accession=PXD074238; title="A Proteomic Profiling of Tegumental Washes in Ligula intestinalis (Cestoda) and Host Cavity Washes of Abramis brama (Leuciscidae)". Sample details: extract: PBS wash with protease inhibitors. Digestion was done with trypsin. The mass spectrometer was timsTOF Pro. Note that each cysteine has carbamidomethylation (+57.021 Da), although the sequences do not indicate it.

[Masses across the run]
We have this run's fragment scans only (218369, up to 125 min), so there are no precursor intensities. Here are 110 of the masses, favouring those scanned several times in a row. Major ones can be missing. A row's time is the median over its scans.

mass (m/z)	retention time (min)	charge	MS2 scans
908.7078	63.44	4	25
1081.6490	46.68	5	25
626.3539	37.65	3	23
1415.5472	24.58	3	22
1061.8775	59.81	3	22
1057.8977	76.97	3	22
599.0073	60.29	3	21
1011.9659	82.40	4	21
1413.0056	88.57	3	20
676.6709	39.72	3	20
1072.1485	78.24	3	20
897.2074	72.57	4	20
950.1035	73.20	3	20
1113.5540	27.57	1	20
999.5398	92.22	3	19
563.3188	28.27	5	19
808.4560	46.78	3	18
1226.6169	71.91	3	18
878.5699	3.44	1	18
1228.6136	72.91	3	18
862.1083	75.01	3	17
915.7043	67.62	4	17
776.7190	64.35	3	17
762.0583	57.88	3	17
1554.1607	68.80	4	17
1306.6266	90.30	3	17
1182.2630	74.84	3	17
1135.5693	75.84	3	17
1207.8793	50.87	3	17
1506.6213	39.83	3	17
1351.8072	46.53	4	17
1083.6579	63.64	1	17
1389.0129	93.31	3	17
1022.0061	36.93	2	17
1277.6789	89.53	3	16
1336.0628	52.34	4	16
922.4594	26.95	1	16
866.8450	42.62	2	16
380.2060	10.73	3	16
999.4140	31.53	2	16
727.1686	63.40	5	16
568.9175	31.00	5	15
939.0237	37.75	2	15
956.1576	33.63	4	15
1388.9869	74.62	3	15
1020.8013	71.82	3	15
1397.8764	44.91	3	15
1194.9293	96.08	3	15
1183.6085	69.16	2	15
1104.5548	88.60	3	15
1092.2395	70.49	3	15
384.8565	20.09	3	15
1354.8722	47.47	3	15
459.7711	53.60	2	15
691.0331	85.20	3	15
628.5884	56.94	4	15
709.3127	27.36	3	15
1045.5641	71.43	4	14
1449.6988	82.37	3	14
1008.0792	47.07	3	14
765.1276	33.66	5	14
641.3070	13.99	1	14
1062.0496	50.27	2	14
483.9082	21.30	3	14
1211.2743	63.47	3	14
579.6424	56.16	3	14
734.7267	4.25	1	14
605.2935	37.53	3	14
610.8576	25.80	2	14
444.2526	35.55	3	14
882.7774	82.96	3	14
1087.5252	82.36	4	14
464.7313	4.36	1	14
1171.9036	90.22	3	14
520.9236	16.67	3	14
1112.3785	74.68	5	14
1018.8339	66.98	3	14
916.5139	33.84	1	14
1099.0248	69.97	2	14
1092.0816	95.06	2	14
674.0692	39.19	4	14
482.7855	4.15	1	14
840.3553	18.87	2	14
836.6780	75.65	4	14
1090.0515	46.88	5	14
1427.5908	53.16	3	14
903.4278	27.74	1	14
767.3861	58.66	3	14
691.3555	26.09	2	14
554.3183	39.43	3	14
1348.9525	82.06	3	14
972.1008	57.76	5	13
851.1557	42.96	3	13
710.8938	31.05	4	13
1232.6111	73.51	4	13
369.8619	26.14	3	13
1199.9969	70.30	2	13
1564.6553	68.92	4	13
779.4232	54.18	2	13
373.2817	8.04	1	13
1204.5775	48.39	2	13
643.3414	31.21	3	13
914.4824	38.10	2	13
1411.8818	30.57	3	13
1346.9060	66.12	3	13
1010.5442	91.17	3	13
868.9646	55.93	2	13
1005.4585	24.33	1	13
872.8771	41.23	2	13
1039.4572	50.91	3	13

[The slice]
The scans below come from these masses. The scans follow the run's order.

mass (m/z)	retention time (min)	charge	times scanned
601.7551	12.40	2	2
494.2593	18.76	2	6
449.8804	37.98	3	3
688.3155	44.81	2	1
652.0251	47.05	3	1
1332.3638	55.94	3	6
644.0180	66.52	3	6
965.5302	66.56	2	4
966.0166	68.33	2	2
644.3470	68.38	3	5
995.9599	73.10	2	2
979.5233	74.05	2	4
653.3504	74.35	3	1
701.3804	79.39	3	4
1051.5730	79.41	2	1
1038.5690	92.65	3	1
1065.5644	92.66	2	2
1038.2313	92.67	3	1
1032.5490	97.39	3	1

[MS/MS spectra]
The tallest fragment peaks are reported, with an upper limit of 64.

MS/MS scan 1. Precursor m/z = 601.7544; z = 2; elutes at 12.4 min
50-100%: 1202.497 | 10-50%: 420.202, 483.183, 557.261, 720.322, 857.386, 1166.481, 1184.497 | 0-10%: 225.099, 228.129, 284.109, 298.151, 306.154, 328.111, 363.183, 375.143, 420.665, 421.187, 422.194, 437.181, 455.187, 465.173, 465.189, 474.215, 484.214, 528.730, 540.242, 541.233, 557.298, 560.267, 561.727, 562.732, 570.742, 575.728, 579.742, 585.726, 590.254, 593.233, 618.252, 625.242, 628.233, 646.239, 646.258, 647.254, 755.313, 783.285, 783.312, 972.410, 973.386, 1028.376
Peak labels: {"y2 +MR": 306.154, "y3 +G": 363.183, "y4 +G": 420.202, "y5 +H": 557.261, "y6 +Y": 720.322, "y7 +H": 857.386, "y8 +D": 972.410, "b4": 483.183, "b5 +Y": 646.239, "b6 +H": 783.312, "b7(2+) +G": 420.665, "b9 +GM": 1028.376, "y5-17": 540.242, "b3-18": 328.111, "b4-18": 465.173, "b5-18": 628.233, "a4": 455.187, "a5": 618.252, "a6": 755.313, "prec-17(2+)": 593.233, "prec": 1202.497}
First choice: [Formyl]-TTDHYHGGMR, 0.85; none of these, 0.15

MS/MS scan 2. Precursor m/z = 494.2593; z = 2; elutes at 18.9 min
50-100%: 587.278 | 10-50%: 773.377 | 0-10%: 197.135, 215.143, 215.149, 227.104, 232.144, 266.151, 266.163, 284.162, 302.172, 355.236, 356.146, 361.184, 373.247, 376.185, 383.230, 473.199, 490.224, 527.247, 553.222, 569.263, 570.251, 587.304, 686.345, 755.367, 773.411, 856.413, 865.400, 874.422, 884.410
Peak labels: no assignments
First choice: no confident match

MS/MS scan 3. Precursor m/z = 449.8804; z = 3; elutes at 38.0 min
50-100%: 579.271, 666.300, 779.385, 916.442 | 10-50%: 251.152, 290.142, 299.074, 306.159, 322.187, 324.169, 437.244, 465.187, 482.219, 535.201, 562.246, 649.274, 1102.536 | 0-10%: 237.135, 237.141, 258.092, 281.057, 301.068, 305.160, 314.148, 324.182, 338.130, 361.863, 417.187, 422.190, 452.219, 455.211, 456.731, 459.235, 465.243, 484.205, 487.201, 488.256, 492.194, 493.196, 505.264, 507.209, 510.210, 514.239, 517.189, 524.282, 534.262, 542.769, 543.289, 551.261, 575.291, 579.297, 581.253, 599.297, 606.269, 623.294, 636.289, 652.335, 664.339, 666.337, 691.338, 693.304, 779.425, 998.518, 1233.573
Peak labels: {"y2 +FR": 322.187, "y3 +C": 482.219, "y4 +P": 579.271, "y4(2+)": 290.142, "y5 +S": 666.300, "y6 +L": 779.385, "y7 +H": 916.442, "y9 +SV": 1102.536, "y10 +M": 1233.573, "y2-17": 305.160, "y3-17": 465.187, "y4-17": 562.246, "y5-17": 649.274, "y9-18(2+)": 542.769, "internal VH": 237.135, "internal HL": 251.152, "internal PC": 258.092, "internal SVH": 324.169}
First choice: NMSVHLSPCFR, 0.99

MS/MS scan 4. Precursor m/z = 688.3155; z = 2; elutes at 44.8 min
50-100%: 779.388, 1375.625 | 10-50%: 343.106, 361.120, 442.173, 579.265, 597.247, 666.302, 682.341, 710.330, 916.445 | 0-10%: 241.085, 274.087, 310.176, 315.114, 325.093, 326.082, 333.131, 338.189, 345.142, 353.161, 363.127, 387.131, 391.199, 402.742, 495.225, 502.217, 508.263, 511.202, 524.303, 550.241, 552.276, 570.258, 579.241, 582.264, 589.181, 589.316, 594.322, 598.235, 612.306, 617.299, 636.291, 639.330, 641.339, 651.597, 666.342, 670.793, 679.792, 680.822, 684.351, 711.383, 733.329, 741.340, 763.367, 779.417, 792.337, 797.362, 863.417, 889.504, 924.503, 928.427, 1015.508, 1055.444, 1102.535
Relative to scan 3, the neutral mass is about 28.00 Da heavier. Shared peaks include that scan's y4, y5, y6, y7 and y9.
Peak labels: {"y4": 579.265, "y5 +S": 666.302, "y6 +L": 779.388, "y7 +H": 916.445, "y8 +V": 1015.508, "y8(2+)": 508.263, "y9 +S": 1102.535, "y10(2+) +M": 617.299, "b2 +[Formyl]-NM": 274.087, "b3 +S": 361.120, "b5 +VH": 597.247, "b6 +L": 710.330, "b7 +S": 797.362, "b3-18": 343.106, "b4-18": 442.173, "b5-18": 579.241, "prec-17(2+)": 679.792, "prec": 1375.625}
First choice: [Formyl]-NMSVHLSPCFR, 0.85; none of these, 0.15

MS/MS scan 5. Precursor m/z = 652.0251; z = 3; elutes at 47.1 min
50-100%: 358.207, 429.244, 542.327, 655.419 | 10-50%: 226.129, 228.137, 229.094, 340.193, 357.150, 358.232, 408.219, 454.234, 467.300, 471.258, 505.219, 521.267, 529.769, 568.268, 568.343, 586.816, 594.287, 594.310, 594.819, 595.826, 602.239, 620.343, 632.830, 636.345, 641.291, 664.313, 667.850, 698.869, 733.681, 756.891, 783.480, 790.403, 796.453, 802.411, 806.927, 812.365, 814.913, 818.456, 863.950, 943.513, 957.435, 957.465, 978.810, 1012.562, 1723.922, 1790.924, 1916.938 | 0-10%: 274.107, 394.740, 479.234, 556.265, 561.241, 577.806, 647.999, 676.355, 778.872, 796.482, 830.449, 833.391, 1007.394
Peak labels: {"y4": 358.207, "y5 +A": 429.244, "y6 +L": 542.327, "b6": 568.343, "b8 +LD": 796.453, "b9 +F": 943.513, "b18-17": 1790.924, "internal NNQ": 357.150}
First choice: ITKPGALDFNNQLLAPGGK, 0.90

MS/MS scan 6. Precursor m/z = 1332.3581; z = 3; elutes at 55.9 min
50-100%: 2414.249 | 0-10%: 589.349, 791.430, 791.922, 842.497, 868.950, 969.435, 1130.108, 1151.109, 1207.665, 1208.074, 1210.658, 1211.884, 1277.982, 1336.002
Peak labels: {"y15(2+)": 791.430, "b13(2+)": 791.922, "b21(2+)": 1151.109, "b22 +I": 2414.249}
First choice: [Formyl]-QLEDIHVVILHKEEGAGLGFSIAGGIDLENKATTVHR, 0.20; RNFAKPSSSAPPPTNALQSPLNFLAEQALALGQSSQEK, 0.05; none of these, 0.75
Another sequence also explains some of the peaks.

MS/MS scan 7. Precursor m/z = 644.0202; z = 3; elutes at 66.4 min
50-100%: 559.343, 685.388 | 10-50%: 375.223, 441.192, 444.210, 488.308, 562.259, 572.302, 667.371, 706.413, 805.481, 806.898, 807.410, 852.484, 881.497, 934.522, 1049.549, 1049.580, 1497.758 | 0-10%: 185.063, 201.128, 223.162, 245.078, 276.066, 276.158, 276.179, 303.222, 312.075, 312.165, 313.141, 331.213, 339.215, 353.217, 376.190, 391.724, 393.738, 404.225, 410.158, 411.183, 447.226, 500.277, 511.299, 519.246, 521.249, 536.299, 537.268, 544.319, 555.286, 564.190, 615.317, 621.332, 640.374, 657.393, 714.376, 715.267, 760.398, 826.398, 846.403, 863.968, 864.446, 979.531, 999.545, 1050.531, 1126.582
Peak labels: {"y2 +EK": 276.158, "y3 +V": 375.223, "y4 +I": 488.308, "y5 +A": 559.343, "y6 +F": 706.413, "y7 +V": 805.481, "y8 +E": 934.522, "y9 +D": 1049.549, "b5": 572.302, "b6 +L": 685.388, "b7(2+) +P": 391.724, "b6-18": 667.371, "a6": 657.393, "internal DE": 245.078, "internal INSE": 444.210, "internal EVFA": 447.226}
First choice: KINSELPVDEVFAIVEK, 0.99

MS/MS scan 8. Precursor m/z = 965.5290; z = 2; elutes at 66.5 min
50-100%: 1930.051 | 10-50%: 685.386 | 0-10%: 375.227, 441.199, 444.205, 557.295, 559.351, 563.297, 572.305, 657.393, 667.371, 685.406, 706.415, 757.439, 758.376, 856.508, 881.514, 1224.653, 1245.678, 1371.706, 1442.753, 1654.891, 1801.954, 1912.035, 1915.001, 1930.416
The same neutral mass as scan 7, in a different charge state and at about the same time. Shared peaks include that scan's b5, b6, y3, y5 and y6.
Peak labels: {"y3 +VEK": 375.227, "y5 +AI": 559.351, "y6 +F": 706.415, "y11": 1245.678, "y16": 1801.954, "b5": 572.305, "b6 +L": 685.386, "b8 +PV": 881.514, "b10(2+) +DE": 563.297, "b11 +V": 1224.653, "b12 +F": 1371.706, "b13 +A": 1442.753, "b15 +IV": 1654.891, "b6-18": 667.371, "a6": 657.393, "prec": 1930.051, "internal PVDE": 441.199}
First choice: KINSELPVDEVFAIVEK, 0.99

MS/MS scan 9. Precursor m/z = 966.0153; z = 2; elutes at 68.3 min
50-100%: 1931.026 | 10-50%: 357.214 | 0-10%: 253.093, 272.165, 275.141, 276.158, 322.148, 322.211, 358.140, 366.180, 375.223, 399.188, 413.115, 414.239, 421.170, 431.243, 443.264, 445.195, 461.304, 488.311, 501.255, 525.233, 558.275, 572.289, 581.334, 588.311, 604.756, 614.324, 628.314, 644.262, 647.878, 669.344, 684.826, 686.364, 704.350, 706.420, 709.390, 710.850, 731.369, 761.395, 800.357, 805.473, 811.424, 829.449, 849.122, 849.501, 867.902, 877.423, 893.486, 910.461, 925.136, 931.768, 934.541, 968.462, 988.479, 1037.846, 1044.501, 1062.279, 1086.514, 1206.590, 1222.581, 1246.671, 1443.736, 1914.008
Against scan 8, the neutral mass is about 0.97 Da heavier. Recurring here: that scan's y3 and y6. Moved by the same mass: that scan's b6 to 686.364, b13 to 1443.736.
Peak labels: {"y2 +EK": 276.158, "y3 +V": 375.223, "y4 +I": 488.311, "y6 +FA": 706.420, "y7 +V": 805.473, "y8 +E": 934.541, "b3 +KIN[Deamidated]": 357.214, "b6 +SEL": 686.364, "b13": 1443.736, "y11-18(2+)": 614.324, "b6-17": 669.344}
First choice: KIN[Deamidated]SELPVDEVFAIVEK, 0.85; none of these, 0.15

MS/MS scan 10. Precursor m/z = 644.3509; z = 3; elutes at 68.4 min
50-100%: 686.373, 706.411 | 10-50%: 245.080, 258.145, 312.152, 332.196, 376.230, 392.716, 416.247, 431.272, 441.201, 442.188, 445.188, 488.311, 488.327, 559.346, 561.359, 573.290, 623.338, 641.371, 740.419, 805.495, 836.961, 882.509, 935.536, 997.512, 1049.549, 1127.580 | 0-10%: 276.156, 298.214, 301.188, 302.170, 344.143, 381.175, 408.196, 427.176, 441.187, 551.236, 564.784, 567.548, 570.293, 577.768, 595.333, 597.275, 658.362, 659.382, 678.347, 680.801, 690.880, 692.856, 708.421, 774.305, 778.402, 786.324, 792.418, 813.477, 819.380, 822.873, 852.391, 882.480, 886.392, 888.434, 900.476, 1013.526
The same neutral mass as scan 9, in a different charge state and at about the same time. Shared peaks include scan 9's b6, y2, y4 and y6.
Peak labels: {"y2 +EK": 276.156, "y4 +IV": 488.311, "y5 +A": 559.346, "y6 +F": 706.411, "y7 +V": 805.495, "y9 +DE": 1049.549, "y11(2+) +PV": 623.338, "b5": 573.290, "b6 +L": 686.373, "b8 +PV": 882.480, "b9 +D": 997.512, "y2-18": 258.145, "b12-17(2+)": 678.347, "internal FAI": 332.196, "internal VDE": 344.143, "internal PVDE": 441.201}
First choice: KIN[Deamidated]SELPVDEVFAIVEK, 0.90

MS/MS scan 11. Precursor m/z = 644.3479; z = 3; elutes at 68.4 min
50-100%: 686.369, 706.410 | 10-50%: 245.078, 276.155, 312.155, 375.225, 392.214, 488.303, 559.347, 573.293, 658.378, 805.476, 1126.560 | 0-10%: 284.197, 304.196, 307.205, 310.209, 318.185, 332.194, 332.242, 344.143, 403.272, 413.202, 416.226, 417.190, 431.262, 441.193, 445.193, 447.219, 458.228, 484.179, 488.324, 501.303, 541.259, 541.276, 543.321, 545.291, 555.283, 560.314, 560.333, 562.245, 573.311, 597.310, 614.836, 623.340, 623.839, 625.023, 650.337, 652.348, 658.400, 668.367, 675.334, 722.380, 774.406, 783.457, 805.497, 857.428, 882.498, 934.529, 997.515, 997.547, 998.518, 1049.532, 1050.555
The same neutral mass as scan 9, in a different charge state and at about the same time. Recurring here: scan 9's b6, y2, y3, y4, y6, y7 and y8.
Peak labels: {"y2 +EK": 276.155, "y3 +V": 375.225, "y4 +I": 488.303, "y5 +A": 559.347, "y6 +F": 706.410, "y7 +V": 805.476, "y8 +E": 934.529, "y9 +D": 1049.532, "y11(2+) +PV": 623.340, "b5": 573.293, "b6 +L": 686.369, "b7(2+) +P": 392.214, "b8 +V": 882.498, "b9 +D": 997.515, "b10 +E": 1126.560, "b13(2+) +VFA": 722.380, "y11-17(2+)": 614.836, "b5-18": 555.283, "b6-18": 668.367, "a5": 545.291, "a6": 658.378, "internal DE": 245.078, "internal AIV": 284.197, "internal LPV": 310.209, "internal PVD": 312.155, "internal FAI": 332.194, "internal VDE": 344.143, "internal VFAI": 431.262, "internal IN[Deamidated]SE": 445.193, "internal EVFA": 447.219, "y11(2+)+i": 623.839}
First choice: KIN[Deamidated]SELPVDEVFAIVEK, 0.95

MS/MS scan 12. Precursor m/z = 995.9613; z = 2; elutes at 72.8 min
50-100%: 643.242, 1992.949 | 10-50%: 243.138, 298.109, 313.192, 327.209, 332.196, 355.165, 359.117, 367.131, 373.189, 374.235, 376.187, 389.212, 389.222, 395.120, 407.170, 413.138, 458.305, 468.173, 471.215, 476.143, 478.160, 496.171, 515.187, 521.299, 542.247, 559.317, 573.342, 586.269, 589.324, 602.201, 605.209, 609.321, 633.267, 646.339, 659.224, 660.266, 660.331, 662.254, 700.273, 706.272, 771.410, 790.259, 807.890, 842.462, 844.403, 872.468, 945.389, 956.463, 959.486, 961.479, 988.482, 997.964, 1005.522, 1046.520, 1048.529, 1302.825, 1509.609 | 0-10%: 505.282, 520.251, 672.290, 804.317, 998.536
Peak labels: {"y3 +NAK": 332.196, "y4 +G": 389.212, "y5 +M": 520.251, "y11": 1046.520, "b5": 660.266, "b8 +GDL": 945.389}
First choice: YFDSFGDLPSASAIMGNAK, 0.90

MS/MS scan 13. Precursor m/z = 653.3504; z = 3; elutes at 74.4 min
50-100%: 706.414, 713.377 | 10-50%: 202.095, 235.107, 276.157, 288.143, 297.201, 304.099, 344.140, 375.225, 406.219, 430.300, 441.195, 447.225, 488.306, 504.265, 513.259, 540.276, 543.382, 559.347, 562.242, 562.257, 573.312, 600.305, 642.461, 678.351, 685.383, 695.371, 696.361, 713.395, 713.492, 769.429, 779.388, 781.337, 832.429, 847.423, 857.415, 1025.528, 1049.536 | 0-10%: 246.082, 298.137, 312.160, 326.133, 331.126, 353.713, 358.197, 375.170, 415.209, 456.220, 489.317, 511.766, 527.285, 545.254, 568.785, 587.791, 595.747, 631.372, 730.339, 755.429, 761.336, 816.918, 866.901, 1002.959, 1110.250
Relative to scan 8, the neutral mass is about 27.99 Da heavier. Shared peaks include that scan's y3, y5 and y6. Moved by the same mass: scan 8's b5 to 600.305, b6 to 713.377.
Peak labels: {"y2 +EK": 276.157, "y3 +V": 375.225, "y4 +I": 488.306, "y5 +A": 559.347, "y6 +F": 706.414, "y6(2+)": 353.713, "y9 +DEV": 1049.536, "b5": 600.305, "b6 +L": 713.377, "y3-17": 358.197, "b6-18": 695.371, "b6-17": 696.361, "b9-17(2+)": 504.265, "b10-17(2+)": 568.785, "internal NSE": 331.126, "internal PVDE": 441.195, "internal EVFA": 447.225}
First choice: [Formyl]-KINSELPVDEVFAIVEK, 0.70; K[Formyl]INSELPVDEVFAIVEK, 0.10; KINS[Formyl]ELPVDEVFAIVEK, 0.10
Positional isomers that this scan does not fully resolve.

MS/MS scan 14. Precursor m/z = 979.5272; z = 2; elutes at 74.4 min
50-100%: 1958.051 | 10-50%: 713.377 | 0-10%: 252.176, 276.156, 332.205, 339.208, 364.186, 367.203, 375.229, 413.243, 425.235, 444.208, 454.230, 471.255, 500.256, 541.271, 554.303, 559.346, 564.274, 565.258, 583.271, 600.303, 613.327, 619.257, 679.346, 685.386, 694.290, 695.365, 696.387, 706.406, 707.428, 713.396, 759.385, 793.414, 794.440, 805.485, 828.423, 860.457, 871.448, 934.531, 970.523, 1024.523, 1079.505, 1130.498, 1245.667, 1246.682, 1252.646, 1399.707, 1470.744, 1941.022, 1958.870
Compared with scan 8, this peptide measures about 28.00 Da heavier. Recurring here: that scan's y3, y5, y6 and y11. Moved by the same mass: that scan's b5 to 600.303, b6 to 713.377, b11 to 1252.646, b12 to 1399.707, b13 to 1470.744.
Peak labels: {"y2 +EK": 276.156, "y3 +V": 375.229, "y5 +AI": 559.346, "y6 +F": 706.406, "y7 +V": 805.485, "y8 +E": 934.531, "y11 +PVD": 1245.667, "b4": 471.255, "b5 +E": 600.303, "b6 +L": 713.377, "b9 +PVD": 1024.523, "b11 +EV": 1252.646, "b12 +F": 1399.707, "b13 +A": 1470.744, "b3-17": 367.203, "b4-17": 454.230, "b5-17": 583.271, "b6-18": 695.365, "b7-17": 793.414, "a6": 685.386, "prec-18(2+)": 970.523, "prec": 1958.051, "internal INSE": 444.208}
First choice: [Formyl]-KINSELPVDEVFAIVEK, 0.80; none of these, 0.20

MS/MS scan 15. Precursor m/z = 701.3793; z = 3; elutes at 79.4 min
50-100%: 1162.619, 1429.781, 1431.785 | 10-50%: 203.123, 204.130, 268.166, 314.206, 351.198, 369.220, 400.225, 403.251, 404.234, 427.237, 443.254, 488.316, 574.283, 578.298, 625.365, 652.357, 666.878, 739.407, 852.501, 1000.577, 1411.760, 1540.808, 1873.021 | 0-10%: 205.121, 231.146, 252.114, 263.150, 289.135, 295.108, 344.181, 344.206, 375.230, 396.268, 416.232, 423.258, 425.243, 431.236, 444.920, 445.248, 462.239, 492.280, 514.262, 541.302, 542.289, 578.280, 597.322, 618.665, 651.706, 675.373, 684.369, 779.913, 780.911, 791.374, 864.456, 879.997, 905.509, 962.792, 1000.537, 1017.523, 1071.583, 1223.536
Peak labels: {"y3 +LDK": 375.230, "y4 +L": 488.316, "y5 +H": 625.365, "y6 +N": 739.407, "y7 +I": 852.501, "y9 +YF": 1162.619, "y11(2+) +GI": 666.878, "y12 +P": 1429.781, "y13(2+) +E": 779.913, "b3 +MVL": 344.206, "b4 +T": 445.248, "b15(2+)": 864.456, "y12-18": 1411.760, "y13-18": 1540.808, "b4-18": 427.237, "a2": 203.123, "internal PGI": 268.166, "internal VLT": 314.206, "internal PGIYF": 578.298}
First choice: MVLTVEPGIYFINHLLDK, 0.99

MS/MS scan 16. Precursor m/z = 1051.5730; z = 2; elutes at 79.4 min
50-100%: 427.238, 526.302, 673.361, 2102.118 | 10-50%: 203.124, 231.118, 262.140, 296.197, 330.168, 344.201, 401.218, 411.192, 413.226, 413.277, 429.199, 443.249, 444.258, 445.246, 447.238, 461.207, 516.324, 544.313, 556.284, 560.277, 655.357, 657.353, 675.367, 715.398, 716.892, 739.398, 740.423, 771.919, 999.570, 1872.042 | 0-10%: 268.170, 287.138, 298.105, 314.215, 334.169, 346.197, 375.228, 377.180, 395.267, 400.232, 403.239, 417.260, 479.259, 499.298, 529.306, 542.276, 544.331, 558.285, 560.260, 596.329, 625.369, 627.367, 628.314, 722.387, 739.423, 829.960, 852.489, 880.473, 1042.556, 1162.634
The same neutral mass as scan 15, in a different charge state and at about the same time. Shared peaks include scan 15's b3, b4, y3, y5, y6, y7 and y9.
Peak labels: {"y2 +DK": 262.140, "y3 +L": 375.228, "y5 +HL": 625.369, "y6 +N": 739.398, "y7 +I": 852.489, "y8 +F": 999.570, "y9 +Y": 1162.634, "y12(2+) +PGI": 715.398, "y16": 1872.042, "b2 +MV": 231.118, "b3 +L": 344.201, "b4 +T": 445.246, "b5 +V": 544.313, "b6 +E": 673.361, "y6-17": 722.387, "b4-18": 427.238, "b5-18": 526.302, "b6-18": 655.357, "a2": 203.124, "a5": 516.324, "prec-18(2+)": 1042.556, "internal TVE": 330.168, "internal VLTV": 413.277, "internal LTVE": 443.249, "internal HLLD": 479.259}
First choice: MVLTVEPGIYFINHLLDK, 0.99

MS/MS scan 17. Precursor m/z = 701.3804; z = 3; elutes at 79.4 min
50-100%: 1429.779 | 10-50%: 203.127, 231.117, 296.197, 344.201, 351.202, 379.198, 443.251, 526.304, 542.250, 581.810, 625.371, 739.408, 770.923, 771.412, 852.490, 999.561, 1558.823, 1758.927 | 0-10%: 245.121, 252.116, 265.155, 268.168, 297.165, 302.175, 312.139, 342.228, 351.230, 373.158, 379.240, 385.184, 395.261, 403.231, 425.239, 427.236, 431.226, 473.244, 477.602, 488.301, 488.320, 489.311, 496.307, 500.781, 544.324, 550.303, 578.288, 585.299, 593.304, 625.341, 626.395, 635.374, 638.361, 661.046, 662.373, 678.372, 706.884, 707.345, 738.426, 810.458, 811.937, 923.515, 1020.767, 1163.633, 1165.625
Same precursor as scan 15 and at about the same time. Shared peaks include scan 15's b3, y5, y6, y7 and y12.
Peak labels: {"y4": 488.301, "y5 +H": 625.371, "y6 +N": 739.408, "y7 +I": 852.490, "y8 +F": 999.561, "y9(2+) +Y": 581.810, "y10(2+) +I": 638.361, "y12 +PG": 1429.779, "y13 +E": 1558.823, "y15 +TV": 1758.927, "b2 +MV": 231.117, "b3 +L": 344.201, "b5 +TV": 544.324, "y12-17(2+)": 706.884, "y13-18(2+)": 770.923, "y13-17(2+)": 771.412, "b4-18": 427.236, "b5-18": 526.304, "internal PGIY": 431.226, "internal LTVE": 443.251}
First choice: MVLTVEPGIYFINHLLDK, 0.99

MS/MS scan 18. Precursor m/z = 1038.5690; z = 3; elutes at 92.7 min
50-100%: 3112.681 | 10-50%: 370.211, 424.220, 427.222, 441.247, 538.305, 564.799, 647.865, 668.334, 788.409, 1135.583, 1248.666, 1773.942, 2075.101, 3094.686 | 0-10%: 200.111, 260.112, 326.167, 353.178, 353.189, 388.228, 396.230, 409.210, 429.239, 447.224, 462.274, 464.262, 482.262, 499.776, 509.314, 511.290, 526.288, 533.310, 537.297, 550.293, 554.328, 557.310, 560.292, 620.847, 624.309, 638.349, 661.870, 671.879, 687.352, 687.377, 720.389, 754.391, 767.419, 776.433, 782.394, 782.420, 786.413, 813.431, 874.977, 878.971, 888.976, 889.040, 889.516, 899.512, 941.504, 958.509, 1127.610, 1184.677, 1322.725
Peak labels: {"y4": 462.274, "y5 +A": 533.310, "y7 +KD": 776.433, "y8 +I": 889.516, "y10 +DM": 1135.583, "y11 +L": 1248.666, "y14(2+) +DTV": 782.420, "y16 +PL": 1773.942, "b3 +QLQ": 370.211, "b4 +A": 441.247, "b5 +I": 554.328, "b7 +MQ": 813.431, "b9(2+) +KG": 499.776, "b11(2+) +EL": 620.847, "y16-17(2+)": 878.971, "b3-17": 353.178, "b4-17": 424.220, "b5-17": 537.297, "b6-17": 668.334, "b12-17": 1322.725, "b12-17(2+)": 661.870, "b16-17(2+)": 874.977, "b19-18": 2075.101, "prec": 3112.681, "internal PLDT": 427.222, "internal PLDTV": 526.288, "b5-17+i": 538.305}
First choice: QLQAIMQKGELVPLDTVLDMIKDAMIAK with an M+1 precursor, 0.99

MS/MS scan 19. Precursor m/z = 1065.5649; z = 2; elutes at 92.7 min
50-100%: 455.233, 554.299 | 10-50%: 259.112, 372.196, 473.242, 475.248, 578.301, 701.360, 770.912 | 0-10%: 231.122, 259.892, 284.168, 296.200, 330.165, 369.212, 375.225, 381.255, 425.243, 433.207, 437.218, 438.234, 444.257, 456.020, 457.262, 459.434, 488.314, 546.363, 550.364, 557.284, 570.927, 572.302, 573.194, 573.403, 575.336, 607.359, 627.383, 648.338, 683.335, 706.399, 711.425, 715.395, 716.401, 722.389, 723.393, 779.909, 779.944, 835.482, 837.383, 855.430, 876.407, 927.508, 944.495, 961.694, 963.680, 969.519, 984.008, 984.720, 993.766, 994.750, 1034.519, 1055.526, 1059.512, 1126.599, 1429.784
Peak labels: {"y3 +LDK": 375.225, "y4 +L": 488.314, "y12": 1429.784, "y12(2+)": 715.395, "y13(2+) +E": 779.909, "b2 +[Formyl]-MV": 259.112, "b3 +L": 372.196, "b4 +T": 473.242, "b6 +VE": 701.360, "b8 +PG": 855.430, "y5-18": 607.359, "y6-17": 722.389, "y12-18(2+)": 706.399, "y13-18(2+)": 770.912, "y16-18(2+)": 927.508, "b4-18": 455.233, "b5-18": 554.299, "b6-18": 683.335, "b17-17(2+)": 984.008, "internal TVE": 330.165, "internal PGIYF": 578.301}
First choice: [Formyl]-MVLTVEPGIYFINHLLDK, 0.40; none of these, 0.60

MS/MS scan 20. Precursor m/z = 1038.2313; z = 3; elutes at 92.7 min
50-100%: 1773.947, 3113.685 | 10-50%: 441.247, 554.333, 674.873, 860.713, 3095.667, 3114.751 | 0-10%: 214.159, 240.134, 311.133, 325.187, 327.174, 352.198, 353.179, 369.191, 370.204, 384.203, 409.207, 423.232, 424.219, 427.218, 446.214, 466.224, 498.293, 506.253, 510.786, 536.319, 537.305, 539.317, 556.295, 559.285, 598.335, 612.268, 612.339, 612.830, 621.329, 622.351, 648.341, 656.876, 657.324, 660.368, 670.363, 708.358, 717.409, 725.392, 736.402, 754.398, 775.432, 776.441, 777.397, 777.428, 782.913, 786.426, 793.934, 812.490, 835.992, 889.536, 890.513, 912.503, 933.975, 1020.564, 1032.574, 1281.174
Peak labels: {"y6": 648.341, "y7 +K": 776.441, "y9 +MI": 1020.564, "y9(2+)": 510.786, "y16": 1773.947, "b3 +QLQ": 370.204, "b4 +A": 441.247, "b5 +I": 554.333, "b12(2+)": 670.363, "b14(2+) +PL": 775.432, "y10-18(2+)": 559.285, "b3-18": 352.198, "b3-17": 353.179, "b4-18": 423.232, "b4-17": 424.219, "b5-18": 536.319, "b5-17": 537.305, "a2": 214.159, "prec-17(3+)": 1032.574, "internal PLDT": 427.218}
First choice: QLQAIMQKGELVPLDTVLDMIKDAMIAK, 0.90

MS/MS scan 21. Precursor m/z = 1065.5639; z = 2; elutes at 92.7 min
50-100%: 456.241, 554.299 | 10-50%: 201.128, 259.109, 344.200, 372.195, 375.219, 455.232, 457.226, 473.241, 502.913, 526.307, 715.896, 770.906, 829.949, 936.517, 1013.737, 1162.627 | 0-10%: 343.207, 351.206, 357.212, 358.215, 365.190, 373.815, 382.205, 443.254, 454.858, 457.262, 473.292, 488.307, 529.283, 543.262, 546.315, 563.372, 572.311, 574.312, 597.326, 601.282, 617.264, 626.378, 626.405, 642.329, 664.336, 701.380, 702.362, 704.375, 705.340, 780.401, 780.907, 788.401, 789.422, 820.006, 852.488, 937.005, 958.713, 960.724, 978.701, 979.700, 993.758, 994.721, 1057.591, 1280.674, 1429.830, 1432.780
Peak labels: {"y3 +LDK": 375.219, "y4 +L": 488.307, "y7 +INH": 852.488, "y9 +YF": 1162.627, "y16(2+)": 936.517, "b2 +[Formyl]-MV": 259.109, "b3 +L": 372.195, "b4 +T": 473.241, "b5 +V": 572.311, "y3-18": 357.212, "y13-18(2+)": 770.906, "b4-18": 455.232, "b5-18": 554.299, "b7-18": 780.401, "a3": 344.200, "internal INH": 365.190}
First choice: [Formyl]-MVLTVEPGIYFINHLLDK, 0.40; none of these, 0.60

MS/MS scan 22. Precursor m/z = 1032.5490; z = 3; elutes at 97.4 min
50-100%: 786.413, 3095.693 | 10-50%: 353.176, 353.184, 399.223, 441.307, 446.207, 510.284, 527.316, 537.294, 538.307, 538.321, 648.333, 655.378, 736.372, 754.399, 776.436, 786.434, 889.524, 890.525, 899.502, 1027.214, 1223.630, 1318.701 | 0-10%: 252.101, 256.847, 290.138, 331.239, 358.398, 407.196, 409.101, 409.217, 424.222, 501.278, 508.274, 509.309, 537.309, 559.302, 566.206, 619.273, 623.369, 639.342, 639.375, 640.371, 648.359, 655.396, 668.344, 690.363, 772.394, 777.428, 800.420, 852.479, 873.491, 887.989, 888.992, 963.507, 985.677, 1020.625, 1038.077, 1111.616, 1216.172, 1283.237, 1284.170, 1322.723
Peak labels: {"y3 +IAK": 331.239, "y6 +DAM": 648.333, "y7 +K": 776.436, "y8 +I": 889.524, "b3 +[Gln->pyro-Glu]-QLQ": 353.184, "b4 +A": 424.222, "b5 +I": 537.309, "b6 +M": 668.344, "b11": 1223.630, "b12 +V": 1322.723, "y10-18(2+)": 559.302, "b4-17": 407.196, "b9-18": 963.507, "b22-17(2+)": 1216.172, "a5": 509.309, "prec": 3095.693}
First choice: [Gln->pyro-Glu]-QLQAIMQKGELVPLDTVLDMIKDAMIAK, 0.90

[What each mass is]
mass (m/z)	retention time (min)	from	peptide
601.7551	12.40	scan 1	[Formyl]-TTDHYHGGMR
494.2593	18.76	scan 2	not assigned
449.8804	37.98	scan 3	NMSVHLSPCFR
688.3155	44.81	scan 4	[Formyl]-NMSVHLSPCFR
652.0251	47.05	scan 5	ITKPGALDFNNQLLAPGGK
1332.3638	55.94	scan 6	[Formyl]-QLEDIHVVILHKEEGAGLGFSIAGGIDLENKATTVHR (only a guess)
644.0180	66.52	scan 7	KINSELPVDEVFAIVEK
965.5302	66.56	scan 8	KINSELPVDEVFAIVEK
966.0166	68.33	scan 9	KIN[Deamidated]SELPVDEVFAIVEK
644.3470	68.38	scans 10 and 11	KIN[Deamidated]SELPVDEVFAIVEK
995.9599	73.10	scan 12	YFDSFGDLPSASAIMGNAK
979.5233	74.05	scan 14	[Formyl]-KINSELPVDEVFAIVEK (uncertain)
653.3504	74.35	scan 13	[Formyl]-KINSELPVDEVFAIVEK (site uncertain)
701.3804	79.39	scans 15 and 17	MVLTVEPGIYFINHLLDK
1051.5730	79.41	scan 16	MVLTVEPGIYFINHLLDK
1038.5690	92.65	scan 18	QLQAIMQKGELVPLDTVLDMIKDAMIAK with an M+1 precursor
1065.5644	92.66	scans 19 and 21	[Formyl]-MVLTVEPGIYFINHLLDK (only a guess)
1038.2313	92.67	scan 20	QLQAIMQKGELVPLDTVLDMIKDAMIAK
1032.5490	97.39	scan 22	[Gln->pyro-Glu]-QLQAIMQKGELVPLDTVLDMIKDAMIAK